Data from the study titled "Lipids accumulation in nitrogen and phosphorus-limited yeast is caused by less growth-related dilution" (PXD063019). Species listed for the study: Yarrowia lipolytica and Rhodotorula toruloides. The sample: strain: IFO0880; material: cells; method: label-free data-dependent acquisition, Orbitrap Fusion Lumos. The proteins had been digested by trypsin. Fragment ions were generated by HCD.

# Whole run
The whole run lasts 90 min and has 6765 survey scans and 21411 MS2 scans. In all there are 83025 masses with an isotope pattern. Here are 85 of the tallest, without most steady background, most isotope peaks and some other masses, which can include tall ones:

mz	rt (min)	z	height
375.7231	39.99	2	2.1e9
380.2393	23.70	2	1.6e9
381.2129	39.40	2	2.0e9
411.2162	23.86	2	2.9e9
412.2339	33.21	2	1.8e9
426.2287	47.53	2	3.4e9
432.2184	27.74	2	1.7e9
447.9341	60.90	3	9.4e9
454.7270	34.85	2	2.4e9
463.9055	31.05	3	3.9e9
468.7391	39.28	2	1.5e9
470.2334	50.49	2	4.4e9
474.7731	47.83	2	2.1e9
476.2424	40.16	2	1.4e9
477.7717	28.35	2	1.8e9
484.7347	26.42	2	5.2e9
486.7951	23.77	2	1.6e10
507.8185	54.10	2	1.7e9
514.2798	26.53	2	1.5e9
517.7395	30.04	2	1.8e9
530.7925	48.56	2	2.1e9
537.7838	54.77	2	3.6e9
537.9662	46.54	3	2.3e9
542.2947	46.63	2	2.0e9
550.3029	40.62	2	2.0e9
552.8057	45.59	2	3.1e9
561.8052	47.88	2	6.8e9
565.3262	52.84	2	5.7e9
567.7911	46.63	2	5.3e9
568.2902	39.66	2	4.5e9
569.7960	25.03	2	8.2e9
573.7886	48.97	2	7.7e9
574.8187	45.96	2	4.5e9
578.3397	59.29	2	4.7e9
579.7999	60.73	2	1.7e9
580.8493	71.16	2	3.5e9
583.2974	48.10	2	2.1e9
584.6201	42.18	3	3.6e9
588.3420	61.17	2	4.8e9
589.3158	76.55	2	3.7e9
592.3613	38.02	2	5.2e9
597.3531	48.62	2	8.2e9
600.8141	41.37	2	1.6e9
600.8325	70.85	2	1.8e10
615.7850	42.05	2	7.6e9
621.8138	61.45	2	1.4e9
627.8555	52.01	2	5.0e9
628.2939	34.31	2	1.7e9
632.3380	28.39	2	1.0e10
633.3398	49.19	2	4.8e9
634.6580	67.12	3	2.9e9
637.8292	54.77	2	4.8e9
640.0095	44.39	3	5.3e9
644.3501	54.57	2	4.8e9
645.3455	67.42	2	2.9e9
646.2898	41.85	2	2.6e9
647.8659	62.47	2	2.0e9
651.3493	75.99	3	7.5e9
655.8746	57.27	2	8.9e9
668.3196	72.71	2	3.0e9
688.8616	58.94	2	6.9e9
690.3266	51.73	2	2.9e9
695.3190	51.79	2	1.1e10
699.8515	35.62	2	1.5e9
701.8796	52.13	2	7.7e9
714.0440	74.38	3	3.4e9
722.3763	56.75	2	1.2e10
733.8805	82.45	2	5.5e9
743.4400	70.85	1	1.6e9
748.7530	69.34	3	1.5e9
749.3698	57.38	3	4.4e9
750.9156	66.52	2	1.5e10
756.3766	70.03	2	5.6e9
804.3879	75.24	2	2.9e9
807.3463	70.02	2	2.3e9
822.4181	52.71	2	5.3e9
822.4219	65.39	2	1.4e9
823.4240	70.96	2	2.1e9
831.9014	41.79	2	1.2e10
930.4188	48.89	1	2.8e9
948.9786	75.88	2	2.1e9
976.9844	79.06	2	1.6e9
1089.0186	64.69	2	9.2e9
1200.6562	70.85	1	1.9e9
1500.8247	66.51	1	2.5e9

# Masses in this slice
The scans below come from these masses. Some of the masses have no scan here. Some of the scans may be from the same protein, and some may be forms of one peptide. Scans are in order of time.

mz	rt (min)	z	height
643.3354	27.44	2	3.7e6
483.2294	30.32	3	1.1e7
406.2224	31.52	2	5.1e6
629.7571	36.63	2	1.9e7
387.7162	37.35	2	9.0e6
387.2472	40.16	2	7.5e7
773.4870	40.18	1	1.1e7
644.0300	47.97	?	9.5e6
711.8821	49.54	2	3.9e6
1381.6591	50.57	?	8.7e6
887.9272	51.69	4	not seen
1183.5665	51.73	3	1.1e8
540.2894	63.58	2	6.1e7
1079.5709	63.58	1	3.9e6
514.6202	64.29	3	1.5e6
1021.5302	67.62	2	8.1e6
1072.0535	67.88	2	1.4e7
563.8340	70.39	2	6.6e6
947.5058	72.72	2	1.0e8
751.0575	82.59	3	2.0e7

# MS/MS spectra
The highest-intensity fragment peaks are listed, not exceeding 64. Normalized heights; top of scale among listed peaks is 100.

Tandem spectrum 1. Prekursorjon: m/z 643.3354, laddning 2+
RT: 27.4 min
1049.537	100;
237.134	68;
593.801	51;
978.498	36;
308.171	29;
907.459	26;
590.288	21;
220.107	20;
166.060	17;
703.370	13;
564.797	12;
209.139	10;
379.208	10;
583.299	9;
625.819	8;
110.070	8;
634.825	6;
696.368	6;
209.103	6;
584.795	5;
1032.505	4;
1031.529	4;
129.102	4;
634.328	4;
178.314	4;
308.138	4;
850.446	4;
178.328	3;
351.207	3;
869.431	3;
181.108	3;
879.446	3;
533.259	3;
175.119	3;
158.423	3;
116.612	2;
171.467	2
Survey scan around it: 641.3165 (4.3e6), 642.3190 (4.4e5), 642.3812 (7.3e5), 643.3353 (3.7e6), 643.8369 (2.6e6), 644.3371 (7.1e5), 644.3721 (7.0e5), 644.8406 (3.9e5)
Possible peptides:
* VHAAGFIGGNNTK (very strong, 99%)
Source protein: Putative GAMM1 protein (FGENESH: predicted gene_11.247, A0A0K3CN47)
Interpreted peaks: 110.070 -> H immonium; 129.102 -> y1-H2O; 181.108 -> int(HA-CO); 209.103 -> int(HA); 209.139 -> a2; 237.134 -> b2; 308.171 -> b3; 379.208 -> b4; 533.259 -> y5; 583.299 -> b6; 584.795 -> y12-H2O^2; 590.288 -> y6; 593.801 -> y12^2; 634.328 -> parent-H2O^2; 634.825 -> parent-NH3^2; 703.370 -> y7; 850.446 -> y8; 907.459 -> y9; 978.498 -> y10; 1031.529 -> y11-H2O; 1032.505 -> y11-NH3; 1049.537 -> y11

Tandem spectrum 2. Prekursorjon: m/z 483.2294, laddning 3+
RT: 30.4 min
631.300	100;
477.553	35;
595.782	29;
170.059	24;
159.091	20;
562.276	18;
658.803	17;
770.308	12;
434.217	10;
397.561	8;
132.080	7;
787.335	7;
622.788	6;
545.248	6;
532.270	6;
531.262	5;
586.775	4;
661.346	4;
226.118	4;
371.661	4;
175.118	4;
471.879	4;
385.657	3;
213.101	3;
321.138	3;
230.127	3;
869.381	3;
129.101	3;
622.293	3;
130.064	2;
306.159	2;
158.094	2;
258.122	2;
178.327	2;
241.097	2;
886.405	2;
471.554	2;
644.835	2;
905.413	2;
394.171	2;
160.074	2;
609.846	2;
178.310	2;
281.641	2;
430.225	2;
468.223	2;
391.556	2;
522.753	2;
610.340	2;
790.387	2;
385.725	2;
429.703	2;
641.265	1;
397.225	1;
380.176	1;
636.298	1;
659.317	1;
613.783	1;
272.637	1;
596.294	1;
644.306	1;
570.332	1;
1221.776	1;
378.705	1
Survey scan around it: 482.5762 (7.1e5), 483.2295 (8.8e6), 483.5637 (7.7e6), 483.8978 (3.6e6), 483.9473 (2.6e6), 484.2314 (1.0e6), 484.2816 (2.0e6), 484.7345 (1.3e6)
Possible peptides:
* WAERDEVQQMR (very strong, 99%)
Source protein: BY PROTMAP: gi|472586802|gb|EMS24321.1| BRCT domain protein Brc1 [Rhodosporidium toruloides NP11] gi|647398214|emb|CDR41900.1| RHTO0S06e07624g1_1 [Rhodosporidium toruloides] (FGENESH: predicted gene_3.485, A0A0K3CBA2)
Interpreted peaks: 158.094 -> y1-NH3; 159.091 -> W immonium; 175.118 -> y1; 230.127 -> a2; 258.122 -> b2; 281.641 -> y4^2; 306.159 -> y2; 321.138 -> b5-NH3^2; 385.657 -> b6-NH3^2; 394.171 -> b6^2; 434.217 -> y3; 477.553 -> parent-NH3^3; 531.262 -> y8^2; 545.248 -> y4-NH3; 562.276 -> y4; 586.775 -> y9-H2O^2; 595.782 -> y9^2; 622.293 -> y10-H2O^2; 622.788 -> y10-NH3^2; 631.300 -> y10^2; 641.265 -> b5-NH3; 661.346 -> y5; 770.308 -> b6-NH3; 787.335 -> b6; 790.387 -> y6; 869.381 -> b7-NH3; 886.405 -> b7; 905.413 -> y7

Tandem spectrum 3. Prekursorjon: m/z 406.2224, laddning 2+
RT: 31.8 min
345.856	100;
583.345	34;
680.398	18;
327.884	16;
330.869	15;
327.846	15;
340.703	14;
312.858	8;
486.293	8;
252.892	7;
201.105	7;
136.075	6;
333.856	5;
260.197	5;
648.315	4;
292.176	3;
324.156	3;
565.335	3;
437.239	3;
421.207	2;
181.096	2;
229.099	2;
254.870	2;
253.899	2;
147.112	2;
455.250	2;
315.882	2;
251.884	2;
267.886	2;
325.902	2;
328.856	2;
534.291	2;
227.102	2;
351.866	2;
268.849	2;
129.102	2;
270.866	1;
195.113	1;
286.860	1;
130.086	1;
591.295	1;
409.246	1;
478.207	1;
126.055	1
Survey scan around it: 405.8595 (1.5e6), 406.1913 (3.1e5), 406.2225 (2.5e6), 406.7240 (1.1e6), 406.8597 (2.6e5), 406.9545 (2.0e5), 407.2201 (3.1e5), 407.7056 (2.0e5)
Possible peptides:
* MPPPEIK (very strong, 99%)
Source protein: AP-1 complex subunit gamma (FGENESH: predicted gene_10.167, A0A0K3CII3)
Interpreted peaks: 129.102 -> y1-H2O; 130.086 -> y1-NH3; 147.112 -> y1; 201.105 -> a2; 229.099 -> b2; 260.197 -> y2; 292.176 -> y5^2; 324.156 -> int(PPE); 340.703 -> y6^2; 421.207 -> int(PPPE); 437.239 -> int(PPEI); 486.293 -> y4; 534.291 -> int(PPPEI); 565.335 -> y5-H2O; 583.345 -> y5; 680.398 -> y6

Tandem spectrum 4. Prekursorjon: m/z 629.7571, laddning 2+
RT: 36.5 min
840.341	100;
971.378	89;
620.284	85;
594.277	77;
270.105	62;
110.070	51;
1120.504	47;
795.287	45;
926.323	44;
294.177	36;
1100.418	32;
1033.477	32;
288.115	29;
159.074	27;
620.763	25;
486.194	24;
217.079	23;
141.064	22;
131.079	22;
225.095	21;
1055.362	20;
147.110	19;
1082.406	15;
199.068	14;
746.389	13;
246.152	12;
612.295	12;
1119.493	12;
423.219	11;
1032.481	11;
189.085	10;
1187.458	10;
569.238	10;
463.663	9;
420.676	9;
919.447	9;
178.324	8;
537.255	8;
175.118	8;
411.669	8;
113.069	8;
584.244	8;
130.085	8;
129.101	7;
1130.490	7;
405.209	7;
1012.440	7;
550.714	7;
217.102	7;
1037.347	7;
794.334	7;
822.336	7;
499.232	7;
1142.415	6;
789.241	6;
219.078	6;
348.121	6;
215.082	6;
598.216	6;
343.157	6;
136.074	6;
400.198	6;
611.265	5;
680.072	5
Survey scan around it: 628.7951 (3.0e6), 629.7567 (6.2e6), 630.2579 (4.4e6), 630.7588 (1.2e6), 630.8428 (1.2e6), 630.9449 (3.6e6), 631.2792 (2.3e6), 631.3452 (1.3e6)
Possible peptides:
* ASEM[Oxidation]C[Nethylmaleimide]GNEFK at M+2 (strong, 90%)
Source protein: Putative GAMM1 protein (FGENESH: predicted gene_11.247, A0A0K3CN47)
Interpreted peaks: 129.101 -> y1-H2O; 130.085 -> y1-NH3; 131.079 -> a2; 141.064 -> b2-H2O; 147.110 -> y1; 159.074 -> b2; 270.105 -> b3-H2O; 288.115 -> b3; 294.177 -> y2; 405.209 -> y3-H2O; 411.669 -> y6^2; 423.219 -> y3; 537.255 -> y4; 594.277 -> y5; 822.336 -> y6

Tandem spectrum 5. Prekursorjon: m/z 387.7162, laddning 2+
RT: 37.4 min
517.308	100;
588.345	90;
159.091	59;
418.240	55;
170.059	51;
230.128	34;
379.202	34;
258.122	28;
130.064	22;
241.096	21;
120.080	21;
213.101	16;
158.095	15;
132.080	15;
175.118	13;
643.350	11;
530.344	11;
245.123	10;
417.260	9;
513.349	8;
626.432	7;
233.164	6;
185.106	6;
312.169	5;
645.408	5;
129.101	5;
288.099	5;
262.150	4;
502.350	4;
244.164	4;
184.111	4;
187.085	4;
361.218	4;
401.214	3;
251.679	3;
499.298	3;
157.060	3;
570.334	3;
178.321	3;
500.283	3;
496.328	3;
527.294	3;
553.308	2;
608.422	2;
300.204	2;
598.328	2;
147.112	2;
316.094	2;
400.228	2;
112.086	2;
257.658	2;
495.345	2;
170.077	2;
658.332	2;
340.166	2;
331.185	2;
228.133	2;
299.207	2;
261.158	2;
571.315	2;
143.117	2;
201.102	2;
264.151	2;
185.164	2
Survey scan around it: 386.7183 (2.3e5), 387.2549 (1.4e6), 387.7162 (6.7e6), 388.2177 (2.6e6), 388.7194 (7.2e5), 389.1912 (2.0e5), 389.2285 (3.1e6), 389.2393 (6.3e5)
Possible peptides:
* WAVGVSR (very strong, 99%)
Source protein: BY PROTMAP: gi|472582158|gb|EMS19854.1| guanine deaminase [Rhodosporidium toruloides NP11] gi|647399740|emb|CDR44723.1| RHTO0S09e07998g1_1 [Rhodosporidium toruloides] (FGENESH: predicted gene_11.15, A0A0K3CL24)
Interpreted peaks: 112.086 -> R-NH3 immonium; 159.091 -> W immonium; 175.118 -> y1; 228.133 -> int(AVG); 230.128 -> a2; 245.123 -> y2-NH3; 258.122 -> b2; 262.150 -> y2; 361.218 -> y3; 379.202 -> parent-NH3^2; 400.228 -> y4-H2O; 401.214 -> y4-NH3; 418.240 -> y4; 499.298 -> y5-H2O; 500.283 -> y5-NH3; 517.308 -> y5; 570.334 -> y6-H2O; 571.315 -> y6-NH3; 588.345 -> y6

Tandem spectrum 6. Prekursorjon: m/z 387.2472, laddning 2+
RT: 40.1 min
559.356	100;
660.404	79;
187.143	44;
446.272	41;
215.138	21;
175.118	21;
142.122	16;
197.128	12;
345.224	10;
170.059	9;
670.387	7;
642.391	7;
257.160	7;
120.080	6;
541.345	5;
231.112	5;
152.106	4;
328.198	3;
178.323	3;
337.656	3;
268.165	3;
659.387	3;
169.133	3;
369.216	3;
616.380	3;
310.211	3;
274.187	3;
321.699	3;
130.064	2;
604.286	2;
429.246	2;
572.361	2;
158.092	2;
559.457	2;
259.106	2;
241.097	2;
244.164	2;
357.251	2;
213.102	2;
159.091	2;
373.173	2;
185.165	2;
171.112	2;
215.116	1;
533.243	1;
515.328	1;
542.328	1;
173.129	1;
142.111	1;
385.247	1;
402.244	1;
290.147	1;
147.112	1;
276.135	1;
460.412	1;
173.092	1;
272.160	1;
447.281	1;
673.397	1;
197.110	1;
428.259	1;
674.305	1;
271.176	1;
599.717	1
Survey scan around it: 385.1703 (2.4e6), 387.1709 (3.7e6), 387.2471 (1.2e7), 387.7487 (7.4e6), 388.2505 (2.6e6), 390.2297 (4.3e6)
Possible peptides:
* ITLTAVR (very strong, 98%)
Source protein: AP-1 complex subunit gamma (FGENESH: predicted gene_10.167, A0A0K3CII3)
Interpreted peaks: 158.092 -> y1-NH3; 171.112 -> int(AV); 173.092 -> int(TA); 175.118 -> y1; 187.143 -> a2; 197.128 -> b2-H2O; 215.138 -> b2; 257.160 -> y2-NH3; 271.176 -> y5-H2O^2; 272.160 -> int(TAV); 274.187 -> y2; 310.211 -> b3-H2O; 321.699 -> y6-H2O^2; 328.198 -> y3-NH3; 345.224 -> y3; 385.247 -> int(LTAV); 428.259 -> y4-H2O; 429.246 -> y4-NH3; 446.272 -> y4; 541.345 -> y5-H2O; 542.328 -> y5-NH3; 559.356 -> y5; 642.391 -> y6-H2O; 660.404 -> y6

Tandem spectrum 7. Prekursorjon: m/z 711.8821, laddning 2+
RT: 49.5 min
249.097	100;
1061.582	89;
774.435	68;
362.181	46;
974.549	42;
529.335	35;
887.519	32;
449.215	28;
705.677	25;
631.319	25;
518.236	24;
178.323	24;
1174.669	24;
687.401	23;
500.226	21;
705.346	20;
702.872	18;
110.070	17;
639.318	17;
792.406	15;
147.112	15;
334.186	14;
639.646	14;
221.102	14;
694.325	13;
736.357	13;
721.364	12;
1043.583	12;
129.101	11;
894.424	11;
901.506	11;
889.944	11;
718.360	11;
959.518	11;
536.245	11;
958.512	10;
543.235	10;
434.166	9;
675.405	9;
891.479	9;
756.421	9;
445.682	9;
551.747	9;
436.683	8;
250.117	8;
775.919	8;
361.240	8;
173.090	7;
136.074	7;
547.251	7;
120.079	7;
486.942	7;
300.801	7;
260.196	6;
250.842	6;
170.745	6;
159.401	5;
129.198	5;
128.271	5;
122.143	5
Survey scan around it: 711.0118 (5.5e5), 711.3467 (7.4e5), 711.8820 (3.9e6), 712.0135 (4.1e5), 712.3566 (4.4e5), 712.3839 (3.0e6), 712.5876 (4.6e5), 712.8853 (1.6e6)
Possible peptides:
* [Gln->pyro-Glu]-QHISSLSGTPATLK (very strong, 99%)
Source protein: Proteophosphoglycan ppg4 (AAT19DRAFT_12505, A0A2T0AGF6)
Interpreted peaks: 110.070 -> H immonium; 129.101 -> y1-H2O; 147.112 -> y1; 173.090 -> int(AT); 221.102 -> a2; 249.097 -> b2; 260.196 -> y2; 334.186 -> a3; 361.240 -> y3; 362.181 -> b3; 449.215 -> b4; 518.236 -> b5-H2O; 529.335 -> y5; 536.245 -> b5; 631.319 -> b6-H2O; 687.401 -> y7; 702.872 -> parent-H2O^2; 718.360 -> b7-H2O; 736.357 -> b7; 756.421 -> y8-H2O; 774.435 -> y8; 887.519 -> y9; 894.424 -> b9; 974.549 -> y10; 1043.583 -> y11-H2O; 1061.582 -> y11; 1174.669 -> y12

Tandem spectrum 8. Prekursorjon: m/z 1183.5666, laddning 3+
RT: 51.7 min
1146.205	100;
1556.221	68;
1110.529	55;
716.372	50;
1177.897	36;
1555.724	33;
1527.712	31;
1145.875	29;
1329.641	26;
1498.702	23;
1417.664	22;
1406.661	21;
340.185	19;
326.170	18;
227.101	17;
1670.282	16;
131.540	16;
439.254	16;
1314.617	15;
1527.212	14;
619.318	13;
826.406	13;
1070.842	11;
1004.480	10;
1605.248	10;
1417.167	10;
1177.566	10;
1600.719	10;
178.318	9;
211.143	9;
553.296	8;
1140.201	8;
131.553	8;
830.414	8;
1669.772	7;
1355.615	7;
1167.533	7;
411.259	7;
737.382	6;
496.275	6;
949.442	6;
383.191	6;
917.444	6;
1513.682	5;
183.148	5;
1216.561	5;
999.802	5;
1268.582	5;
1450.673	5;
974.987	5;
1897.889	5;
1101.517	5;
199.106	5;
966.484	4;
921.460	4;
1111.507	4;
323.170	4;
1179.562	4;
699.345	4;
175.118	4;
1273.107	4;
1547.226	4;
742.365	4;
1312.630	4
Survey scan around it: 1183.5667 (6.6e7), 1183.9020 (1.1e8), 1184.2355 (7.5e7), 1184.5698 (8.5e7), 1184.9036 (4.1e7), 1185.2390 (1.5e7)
Possible peptides:
* IPEVGGPSPSPSSHPGPAPSISGTSTYSSNPPPSYR (very strong, 99%)
Source protein: BY PROTMAP: gi|472587189|gb|EMS24688.1| plasma membrane SNARE protein [Rhodosporidium toruloides NP11] gi|647394624|emb|CDR35856.1| RHTO0S01e08702g1_1 [Rhodosporidium toruloides] (FGENESH: predicted gene_2.488, A0A0K3C999)
Interpreted peaks: 175.118 -> y1; 183.148 -> a2; 199.106 -> int(PE-CO); 211.143 -> b2; 227.101 -> int(PE); 323.170 -> int(PGPA); 326.170 -> int(PEV); 340.185 -> b3; 383.191 -> int(PEVG); 411.259 -> a4; 439.254 -> b4; 496.275 -> b5; 553.296 -> b6; 619.318 -> y5; 699.345 -> y6-NH3; 716.372 -> y6; 737.382 -> b8; 742.365 -> b16^2; 826.406 -> b18^2; 830.414 -> y7; 917.444 -> y8; 921.460 -> b10; 949.442 -> y18^2; 974.987 -> b21^2; 1004.480 -> y9; 1101.517 -> y22-H2O^2; 1110.529 -> y22^2; 1145.875 -> y35^3; 1146.205 -> y35^3+i; 1167.533 -> y10; 1177.566 -> parent-H2O^3; 1177.897 -> parent-NH3^3; 1268.582 -> y11; 1273.107 -> b27^2; 1314.617 -> y26^2; 1329.641 -> b14; 1355.615 -> y12; 1406.661 -> y28^2; 1417.167 -> b30^2; 1417.664 -> b30^2+i; 1498.702 -> y30^2; 1513.682 -> y14; 1527.212 -> y31^2; 1527.712 -> y31^2+i; 1555.724 -> y32^2; 1556.221 -> y32^2+i; 1600.719 -> y15; 1605.248 -> y33^2; 1669.772 -> y34^2; 1670.282 -> y34^2+i; 1897.889 -> y18

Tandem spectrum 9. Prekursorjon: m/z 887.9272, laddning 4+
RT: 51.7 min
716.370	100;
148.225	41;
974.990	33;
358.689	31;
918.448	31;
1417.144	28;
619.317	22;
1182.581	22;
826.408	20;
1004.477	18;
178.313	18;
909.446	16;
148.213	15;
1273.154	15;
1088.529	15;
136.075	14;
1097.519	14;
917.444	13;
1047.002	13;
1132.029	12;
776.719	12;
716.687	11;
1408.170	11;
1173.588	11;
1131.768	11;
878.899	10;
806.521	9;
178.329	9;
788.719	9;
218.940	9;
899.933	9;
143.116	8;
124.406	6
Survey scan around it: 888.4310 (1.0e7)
Same neutral mass as scan 8, at another charge and at about the same time. The peaks in common include that scan's b18^2, b21^2, y5, y6, y8 and y9.
Possible peptides:
* IPEVGGPSPSPSSHPGPAPSISGTSTYSSNPPPSYR (weak, 60%)
Source protein: BY PROTMAP: gi|472587189|gb|EMS24688.1| plasma membrane SNARE protein [Rhodosporidium toruloides NP11] gi|647394624|emb|CDR35856.1| RHTO0S01e08702g1_1 [Rhodosporidium toruloides] (FGENESH: predicted gene_2.488, A0A0K3C999), if the peptide is right
Interpreted peaks: 136.075 -> Y immonium; 358.689 -> y6^2; 619.317 -> y5; 716.370 -> y6; 826.408 -> b18^2; 909.446 -> b20-H2O^2; 917.444 -> y8; 918.448 -> b20^2; 974.990 -> b21^2; 1004.477 -> y9; 1088.529 -> b24-H2O^2; 1182.581 -> b26-H2O^2; 1408.170 -> b30-H2O^2

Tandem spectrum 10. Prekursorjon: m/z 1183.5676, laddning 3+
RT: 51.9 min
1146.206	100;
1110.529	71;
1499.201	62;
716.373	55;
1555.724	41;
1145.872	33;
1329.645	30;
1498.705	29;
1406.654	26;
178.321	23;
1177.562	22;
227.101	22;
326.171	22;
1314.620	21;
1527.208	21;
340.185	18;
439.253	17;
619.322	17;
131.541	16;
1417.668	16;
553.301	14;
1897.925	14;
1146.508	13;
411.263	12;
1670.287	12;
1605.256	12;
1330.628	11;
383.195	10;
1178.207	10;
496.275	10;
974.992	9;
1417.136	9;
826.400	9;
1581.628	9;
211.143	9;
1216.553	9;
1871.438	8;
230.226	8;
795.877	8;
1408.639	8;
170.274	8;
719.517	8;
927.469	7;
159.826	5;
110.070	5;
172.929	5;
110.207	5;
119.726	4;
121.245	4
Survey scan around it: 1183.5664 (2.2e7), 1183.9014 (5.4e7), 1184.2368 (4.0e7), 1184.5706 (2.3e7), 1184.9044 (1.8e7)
Same precursor as scan 8 and at about the same time. Recurring here: that scan's y22^2, y26^2, y28^2, y30^2, y31^2, y32^2, y33^2 and y35^3.
Possible peptides:
* IPEVGGPSPSPSSHPGPAPSISGTSTYSSNPPPSYR (strong, 90%)
Source protein: BY PROTMAP: gi|472587189|gb|EMS24688.1| plasma membrane SNARE protein [Rhodosporidium toruloides NP11] gi|647394624|emb|CDR35856.1| RHTO0S01e08702g1_1 [Rhodosporidium toruloides] (FGENESH: predicted gene_2.488, A0A0K3C999)
Interpreted peaks: 110.070 -> H immonium; 211.143 -> b2; 227.101 -> int(PE); 326.171 -> int(PEV); 340.185 -> b3; 383.195 -> int(PEVG); 439.253 -> b4; 496.275 -> b5; 553.301 -> b6; 619.322 -> y5; 716.373 -> y6; 826.400 -> b18^2; 974.992 -> b21^2; 1110.529 -> y22^2; 1145.872 -> y35^3; 1146.206 -> y35^3+i; 1177.562 -> parent-H2O^3; 1314.620 -> y26^2; 1329.645 -> b14; 1406.654 -> y28^2; 1408.639 -> b30-NH3^2; 1498.705 -> y30^2; 1499.201 -> y30^2+i; 1527.208 -> y31^2; 1555.724 -> y32^2; 1605.256 -> y33^2

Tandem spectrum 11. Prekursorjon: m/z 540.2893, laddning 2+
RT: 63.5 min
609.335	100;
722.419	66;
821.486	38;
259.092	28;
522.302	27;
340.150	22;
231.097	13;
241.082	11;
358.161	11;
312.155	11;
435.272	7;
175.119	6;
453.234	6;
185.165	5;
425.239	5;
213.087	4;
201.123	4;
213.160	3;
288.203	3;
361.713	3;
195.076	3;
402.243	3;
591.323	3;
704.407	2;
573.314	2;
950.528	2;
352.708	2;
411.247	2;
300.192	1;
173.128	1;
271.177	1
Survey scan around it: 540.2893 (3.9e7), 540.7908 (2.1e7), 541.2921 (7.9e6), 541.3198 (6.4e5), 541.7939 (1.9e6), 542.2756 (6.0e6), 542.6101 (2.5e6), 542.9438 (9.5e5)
Possible peptides:
* EEVLSSFIR (very strong, 99%)
Source protein: AP-1 complex subunit gamma (FGENESH: predicted gene_10.167, A0A0K3CII3)
Interpreted peaks: 173.128 -> int(LS-CO); 175.119 -> y1; 185.165 -> int(VL-CO); 201.123 -> int(LS); 213.160 -> int(VL); 231.097 -> a2; 241.082 -> b2-H2O; 259.092 -> b2; 271.177 -> y2-NH3; 288.203 -> y2; 300.192 -> int(VLS); 340.150 -> b3-H2O; 352.708 -> y6-H2O^2; 358.161 -> b3; 361.713 -> y6^2; 402.243 -> y7-H2O^2; 411.247 -> y7^2; 435.272 -> y3; 453.234 -> b4-H2O; 522.302 -> y4; 591.323 -> y5-H2O; 609.335 -> y5; 704.407 -> y6-H2O; 722.419 -> y6; 821.486 -> y7; 950.528 -> y8

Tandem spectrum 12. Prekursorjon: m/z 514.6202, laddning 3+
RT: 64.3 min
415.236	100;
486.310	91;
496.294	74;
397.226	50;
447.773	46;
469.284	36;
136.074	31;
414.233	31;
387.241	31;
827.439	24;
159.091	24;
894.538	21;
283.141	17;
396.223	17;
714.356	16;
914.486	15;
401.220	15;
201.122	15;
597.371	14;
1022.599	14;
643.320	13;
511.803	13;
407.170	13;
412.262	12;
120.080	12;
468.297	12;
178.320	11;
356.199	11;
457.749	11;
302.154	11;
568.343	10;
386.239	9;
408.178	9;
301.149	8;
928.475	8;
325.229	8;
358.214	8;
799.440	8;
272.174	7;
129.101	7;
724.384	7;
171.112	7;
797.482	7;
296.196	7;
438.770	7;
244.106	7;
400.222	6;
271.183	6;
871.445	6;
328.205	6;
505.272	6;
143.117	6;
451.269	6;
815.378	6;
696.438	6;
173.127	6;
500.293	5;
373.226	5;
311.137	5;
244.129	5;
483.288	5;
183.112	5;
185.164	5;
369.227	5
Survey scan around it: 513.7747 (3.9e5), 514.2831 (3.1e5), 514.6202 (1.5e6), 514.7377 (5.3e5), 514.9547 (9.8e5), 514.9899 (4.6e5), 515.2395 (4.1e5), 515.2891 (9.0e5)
Possible peptides:
* YGWIGAPTVTIVHK (very strong, 99%)
Source protein: BY PROTMAP: gi|472586130|gb|EMS23658.1| homoisocitrate dehydrogenase [Rhodosporidium toruloides NP11] gi|647397786|emb|CDR41047.1| RHTO0S05e11166g1_1 [Rhodosporidium toruloides] (FGENESH: predicted gene_12.323, A0A0K3CNQ1)
Interpreted peaks: 129.101 -> y1-H2O; 136.074 -> Y immonium; 159.091 -> W immonium; 407.170 -> b3; 438.770 -> y8-H2O^2; 447.773 -> y8^2; 483.288 -> y9^2; 511.803 -> y10^2; 568.343 -> y11^2; 597.371 -> y5; 696.438 -> y6; 797.482 -> y7; 894.538 -> y8; 1022.599 -> y10

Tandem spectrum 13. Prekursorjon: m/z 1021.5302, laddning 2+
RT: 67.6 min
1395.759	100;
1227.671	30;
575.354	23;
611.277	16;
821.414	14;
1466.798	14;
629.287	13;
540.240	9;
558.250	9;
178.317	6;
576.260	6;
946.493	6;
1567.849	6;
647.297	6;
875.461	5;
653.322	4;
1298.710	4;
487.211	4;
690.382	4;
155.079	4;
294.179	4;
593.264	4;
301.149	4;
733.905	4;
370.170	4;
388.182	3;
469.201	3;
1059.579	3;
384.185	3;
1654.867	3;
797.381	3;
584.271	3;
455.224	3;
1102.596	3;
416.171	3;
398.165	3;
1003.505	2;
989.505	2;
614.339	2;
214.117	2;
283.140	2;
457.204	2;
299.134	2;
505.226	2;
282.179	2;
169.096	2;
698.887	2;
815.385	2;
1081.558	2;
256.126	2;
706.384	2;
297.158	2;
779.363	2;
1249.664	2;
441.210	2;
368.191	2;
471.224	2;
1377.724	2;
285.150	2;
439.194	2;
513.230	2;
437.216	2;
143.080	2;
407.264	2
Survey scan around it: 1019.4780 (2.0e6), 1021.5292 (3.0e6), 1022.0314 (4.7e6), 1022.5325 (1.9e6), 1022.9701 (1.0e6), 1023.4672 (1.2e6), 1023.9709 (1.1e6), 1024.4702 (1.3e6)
Possible peptides:
* AAASSSTAPAPALANADPALFK (very strong, 99%)
Source protein: BY PROTMAP: gi|472586802|gb|EMS24321.1| BRCT domain protein Brc1 [Rhodosporidium toruloides NP11] gi|647398214|emb|CDR41900.1| RHTO0S06e07624g1_1 [Rhodosporidium toruloides] (FGENESH: predicted gene_3.485, A0A0K3CBA2)
Interpreted peaks: 143.080 -> b2; 169.096 -> int(AP); 214.117 -> b3; 282.179 -> int(PAL); 283.140 -> b4-H2O; 294.179 -> y2; 301.149 -> b4; 370.170 -> b5-H2O; 388.182 -> b5; 398.165 -> int(NADP); 407.264 -> y3; 457.204 -> b6-H2O; 558.250 -> b7-H2O; 575.354 -> y5; 576.260 -> b7; 614.339 -> y12^2; 629.287 -> b8-H2O; 647.297 -> b8; 690.382 -> y6; 733.905 -> y15^2; 797.381 -> b10-H2O; 815.385 -> b10; 875.461 -> y8; 946.493 -> y9; 1059.579 -> y10; 1227.671 -> y12; 1298.710 -> y13; 1395.759 -> y14; 1466.798 -> y15; 1567.849 -> y16; 1654.867 -> y17

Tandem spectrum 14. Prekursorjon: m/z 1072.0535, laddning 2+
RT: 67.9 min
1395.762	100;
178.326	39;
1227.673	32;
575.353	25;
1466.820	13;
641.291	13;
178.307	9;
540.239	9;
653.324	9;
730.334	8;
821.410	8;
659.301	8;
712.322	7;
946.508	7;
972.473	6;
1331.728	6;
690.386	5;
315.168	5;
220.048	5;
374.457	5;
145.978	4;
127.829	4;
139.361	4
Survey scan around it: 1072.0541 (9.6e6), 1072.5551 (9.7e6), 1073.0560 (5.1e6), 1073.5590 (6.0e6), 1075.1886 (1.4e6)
Compared with scan 13, the neutral mass is about 101.05 Da heavier. The peaks in common include that scan's y5, y6, y9, y12, y14 and y15. Shifted by that mass: scan 13's b3 to 315.168 (b4 here).
Possible peptides:
* TAAASSSTAPAPALANADPALFK (strong, 90%)
Source protein: BY PROTMAP: gi|472586802|gb|EMS24321.1| BRCT domain protein Brc1 [Rhodosporidium toruloides NP11] gi|647398214|emb|CDR41900.1| RHTO0S06e07624g1_1 [Rhodosporidium toruloides] (FGENESH: predicted gene_3.485, A0A0K3CBA2)
Interpreted peaks: 315.168 -> b4; 575.353 -> y5; 659.301 -> b8-H2O; 690.386 -> y6; 730.334 -> b9-H2O; 946.508 -> y9; 1227.673 -> y12; 1395.762 -> y14; 1466.820 -> y15

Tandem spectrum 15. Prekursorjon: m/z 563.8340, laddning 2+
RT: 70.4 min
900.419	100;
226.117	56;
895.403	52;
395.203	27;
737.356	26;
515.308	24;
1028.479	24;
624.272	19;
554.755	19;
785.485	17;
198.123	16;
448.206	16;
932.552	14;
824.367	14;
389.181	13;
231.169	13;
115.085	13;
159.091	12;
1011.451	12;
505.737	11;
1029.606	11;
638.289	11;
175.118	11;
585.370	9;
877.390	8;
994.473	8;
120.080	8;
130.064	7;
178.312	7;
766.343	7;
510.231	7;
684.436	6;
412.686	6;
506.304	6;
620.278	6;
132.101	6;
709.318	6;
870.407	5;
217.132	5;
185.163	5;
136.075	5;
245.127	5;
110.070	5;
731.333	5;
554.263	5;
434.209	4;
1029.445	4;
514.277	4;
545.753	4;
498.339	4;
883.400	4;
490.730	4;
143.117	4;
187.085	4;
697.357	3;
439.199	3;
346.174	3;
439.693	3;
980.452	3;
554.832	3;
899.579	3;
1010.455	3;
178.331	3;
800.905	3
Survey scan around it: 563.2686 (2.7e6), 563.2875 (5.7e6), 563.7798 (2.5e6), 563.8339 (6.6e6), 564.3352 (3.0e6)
Possible peptides:
* PPFTVSPLLR (very strong, 99%)
Source protein: Phosphoglycerate mutase (AAT19DRAFT_10898, A0A2S9ZYD9)
Interpreted peaks: 120.080 -> F immonium; 175.118 -> y1; 498.339 -> y4; 506.304 -> y9-H2O^2; 515.308 -> y9^2; 554.832 -> parent-H2O^2; 585.370 -> y5; 684.436 -> y6; 785.485 -> y7; 932.552 -> y8; 1029.606 -> y9

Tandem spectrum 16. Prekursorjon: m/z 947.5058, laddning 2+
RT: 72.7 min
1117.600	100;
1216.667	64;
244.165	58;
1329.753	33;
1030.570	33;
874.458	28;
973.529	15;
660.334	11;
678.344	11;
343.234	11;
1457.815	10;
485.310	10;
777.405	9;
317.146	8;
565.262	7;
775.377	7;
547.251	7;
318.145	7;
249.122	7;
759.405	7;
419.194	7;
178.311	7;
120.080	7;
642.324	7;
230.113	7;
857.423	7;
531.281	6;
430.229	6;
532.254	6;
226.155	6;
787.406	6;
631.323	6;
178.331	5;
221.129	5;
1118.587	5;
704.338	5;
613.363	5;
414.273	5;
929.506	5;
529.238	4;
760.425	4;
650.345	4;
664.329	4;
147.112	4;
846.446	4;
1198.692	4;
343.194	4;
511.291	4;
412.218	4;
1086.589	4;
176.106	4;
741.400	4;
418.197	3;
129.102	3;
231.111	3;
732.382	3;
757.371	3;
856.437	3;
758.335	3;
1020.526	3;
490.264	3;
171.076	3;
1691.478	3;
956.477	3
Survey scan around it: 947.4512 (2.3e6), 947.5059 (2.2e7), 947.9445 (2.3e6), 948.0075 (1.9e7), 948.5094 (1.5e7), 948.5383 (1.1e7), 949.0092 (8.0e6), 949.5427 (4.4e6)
Possible peptides:
* FTSTQLVSGVNFQAAVPK (very strong, 99%)
Source protein: AP-1 complex subunit gamma (FGENESH: predicted gene_10.167, A0A0K3CII3)
Interpreted peaks: 120.080 -> F immonium; 129.102 -> y1-H2O; 147.112 -> y1; 221.129 -> a2; 226.155 -> y2-H2O; 230.113 -> int(TQ); 231.111 -> b2-H2O; 244.165 -> y2; 249.122 -> b2; 317.146 -> int(STQ); 318.145 -> b3-H2O; 343.234 -> y3; 414.273 -> y4; 419.194 -> b4-H2O; 430.229 -> int(STQL); 485.310 -> y5; 547.251 -> b5-H2O; 565.262 -> b5; 613.363 -> y6; 660.334 -> b6-H2O; 678.344 -> b6; 759.405 -> b7-H2O; 760.425 -> y7; 777.405 -> b7; 846.446 -> b8-H2O; 973.529 -> y9; 1020.526 -> b10; 1030.570 -> y10; 1117.600 -> y11; 1216.667 -> y12; 1329.753 -> y13; 1457.815 -> y14

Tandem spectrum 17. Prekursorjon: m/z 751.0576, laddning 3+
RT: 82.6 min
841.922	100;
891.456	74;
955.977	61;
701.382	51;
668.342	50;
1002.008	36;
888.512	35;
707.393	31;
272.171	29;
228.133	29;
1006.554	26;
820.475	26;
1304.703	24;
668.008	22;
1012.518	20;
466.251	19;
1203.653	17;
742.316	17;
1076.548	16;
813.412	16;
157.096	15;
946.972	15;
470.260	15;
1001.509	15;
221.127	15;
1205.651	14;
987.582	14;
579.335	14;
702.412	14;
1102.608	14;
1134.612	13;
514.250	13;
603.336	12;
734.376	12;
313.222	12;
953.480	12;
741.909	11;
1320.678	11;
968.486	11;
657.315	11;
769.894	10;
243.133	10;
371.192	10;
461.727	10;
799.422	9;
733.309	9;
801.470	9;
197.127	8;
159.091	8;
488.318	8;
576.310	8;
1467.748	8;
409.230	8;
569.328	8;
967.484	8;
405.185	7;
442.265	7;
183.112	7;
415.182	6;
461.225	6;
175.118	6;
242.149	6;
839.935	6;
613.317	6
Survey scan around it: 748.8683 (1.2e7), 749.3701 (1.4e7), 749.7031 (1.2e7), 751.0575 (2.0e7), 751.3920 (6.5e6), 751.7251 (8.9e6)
Possible peptides:
* VGALEVGSAFDAQWIQLGHPR (very strong, 99%)
Source protein: BY PROTMAP: gi|472582158|gb|EMS19854.1| guanine deaminase [Rhodosporidium toruloides NP11] gi|647399740|emb|CDR44723.1| RHTO0S09e07998g1_1 [Rhodosporidium toruloides] (FGENESH: predicted gene_11.15, A0A0K3CL24)
Interpreted peaks: 157.096 -> b2; 159.091 -> W immonium; 175.118 -> y1; 228.133 -> b3; 242.149 -> int(IQ); 243.133 -> int(LE); 272.171 -> y2; 371.192 -> int(GALE); 409.230 -> y3; 442.265 -> a5; 466.251 -> y4; 470.260 -> b5; 569.328 -> b6; 579.335 -> y5; 707.393 -> y6; 734.376 -> y12^2; 769.894 -> y13^2; 813.412 -> y14^2; 820.475 -> y7; 841.922 -> y15^2; 891.456 -> y16^2; 946.972 -> y17-H2O^2; 955.977 -> y17^2; 1006.554 -> y8; 1012.518 -> y18^2; 1076.548 -> y20^2; 1134.612 -> y9; 1205.651 -> y10; 1320.678 -> y11; 1467.748 -> y12

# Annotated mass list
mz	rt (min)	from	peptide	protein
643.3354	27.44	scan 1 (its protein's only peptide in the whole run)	VHAAGFIGGNNTK	Putative GAMM1 protein (A0A0K3CN47) (rests on one peptide)
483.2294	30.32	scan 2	WAERDEVQQMR	BY PROTMAP: gi|472586802|gb|EMS24321.1| BRCT domain protein Brc1 [Rhodosporidium toruloides NP11] gi|647398214|emb|CDR41900.1| RHTO0S06e07624g1_1 [Rhodosporidium toruloides] (A0A0K3CBA2)
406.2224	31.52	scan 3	MPPPEIK	AP-1 complex subunit gamma (A0A0K3CII3)
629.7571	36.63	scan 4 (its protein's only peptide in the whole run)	ASEM[Oxidation]C[Nethylmaleimide]GNEFK at M+2	Putative GAMM1 protein (A0A0K3CN47) (rests on one peptide)
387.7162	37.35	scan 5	WAVGVSR	BY PROTMAP: gi|472582158|gb|EMS19854.1| guanine deaminase [Rhodosporidium toruloides NP11] gi|647399740|emb|CDR44723.1| RHTO0S09e07998g1_1 [Rhodosporidium toruloides] (A0A0K3CL24)
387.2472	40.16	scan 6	ITLTAVR	AP-1 complex subunit gamma (A0A0K3CII3)
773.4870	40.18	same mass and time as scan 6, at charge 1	ITLTAVR	AP-1 complex subunit gamma (A0A0K3CII3)
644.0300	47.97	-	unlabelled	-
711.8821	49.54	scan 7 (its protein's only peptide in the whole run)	[Gln->pyro-Glu]-QHISSLSGTPATLK	Proteophosphoglycan ppg4 (A0A2T0AGF6) (rests on one peptide)
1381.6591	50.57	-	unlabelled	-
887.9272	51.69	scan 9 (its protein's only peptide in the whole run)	IPEVGGPSPSPSSHPGPAPSISGTSTYSSNPPPSYR (uncertain)	BY PROTMAP: gi|472587189|gb|EMS24688.1| plasma membrane SNARE protein [Rhodosporidium toruloides NP11] gi|647394624|emb|CDR35856.1| RHTO0S01e08702g1_1 [Rhodosporidium toruloides] (A0A0K3C999), if the peptide is right (rests on one peptide)
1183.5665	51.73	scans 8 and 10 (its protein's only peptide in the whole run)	IPEVGGPSPSPSSHPGPAPSISGTSTYSSNPPPSYR	BY PROTMAP: gi|472587189|gb|EMS24688.1| plasma membrane SNARE protein [Rhodosporidium toruloides NP11] gi|647394624|emb|CDR35856.1| RHTO0S01e08702g1_1 [Rhodosporidium toruloides] (A0A0K3C999) (rests on one peptide)
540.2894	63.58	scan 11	EEVLSSFIR	AP-1 complex subunit gamma (A0A0K3CII3)
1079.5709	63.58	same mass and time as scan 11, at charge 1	EEVLSSFIR	AP-1 complex subunit gamma (A0A0K3CII3)
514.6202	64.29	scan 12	YGWIGAPTVTIVHK	BY PROTMAP: gi|472586130|gb|EMS23658.1| homoisocitrate dehydrogenase [Rhodosporidium toruloides NP11] gi|647397786|emb|CDR41047.1| RHTO0S05e11166g1_1 [Rhodosporidium toruloides] (A0A0K3CNQ1)
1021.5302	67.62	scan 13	AAASSSTAPAPALANADPALFK	BY PROTMAP: gi|472586802|gb|EMS24321.1| BRCT domain protein Brc1 [Rhodosporidium toruloides NP11] gi|647398214|emb|CDR41900.1| RHTO0S06e07624g1_1 [Rhodosporidium toruloides] (A0A0K3CBA2)
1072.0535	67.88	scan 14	TAAASSSTAPAPALANADPALFK	BY PROTMAP: gi|472586802|gb|EMS24321.1| BRCT domain protein Brc1 [Rhodosporidium toruloides NP11] gi|647398214|emb|CDR41900.1| RHTO0S06e07624g1_1 [Rhodosporidium toruloides] (A0A0K3CBA2)
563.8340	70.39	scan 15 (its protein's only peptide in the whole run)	PPFTVSPLLR	Phosphoglycerate mutase (A0A2S9ZYD9) (rests on one peptide)
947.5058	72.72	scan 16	FTSTQLVSGVNFQAAVPK	AP-1 complex subunit gamma (A0A0K3CII3)
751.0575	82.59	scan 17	VGALEVGSAFDAQWIQLGHPR	BY PROTMAP: gi|472582158|gb|EMS19854.1| guanine deaminase [Rhodosporidium toruloides NP11] gi|647399740|emb|CDR44723.1| RHTO0S09e07998g1_1 [Rhodosporidium toruloides] (A0A0K3CL24)

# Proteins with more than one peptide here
- Scans 1 and 4: 2 peptides of Putative GAMM1 protein (FGENESH: predicted gene_11.247, A0A0K3CN47). These scans cover residues 185-194 and 312-324 of its 337 residues.
- Scans 2, 13 and 14: 3 peptides of BY PROTMAP: gi|472586802|gb|EMS24321.1| BRCT domain protein Brc1 [Rhodosporidium toruloides NP11] gi|647398214|emb|CDR41900.1| RHTO0S06e07624g1_1 [Rhodosporidium toruloides] (FGENESH: predicted gene_3.485, A0A0K3CBA2). These scans cover residues 2-24 and 616-626 of its 1209 residues.
- Scans 3, 6, 11 and 16: 4 peptides of AP-1 complex subunit gamma (FGENESH: predicted gene_10.167, A0A0K3CII3). These scans cover residues 433-441, 593-599, 746-752 and 766-783 of its 849 residues.
- Scans 5 and 17: 2 peptides of BY PROTMAP: gi|472582158|gb|EMS19854.1| guanine deaminase [Rhodosporidium toruloides NP11] gi|647399740|emb|CDR44723.1| RHTO0S09e07998g1_1 [Rhodosporidium toruloides] (FGENESH: predicted gene_11.15, A0A0K3CL24). These scans cover residues 354-360 and 410-430 of its 483 residues.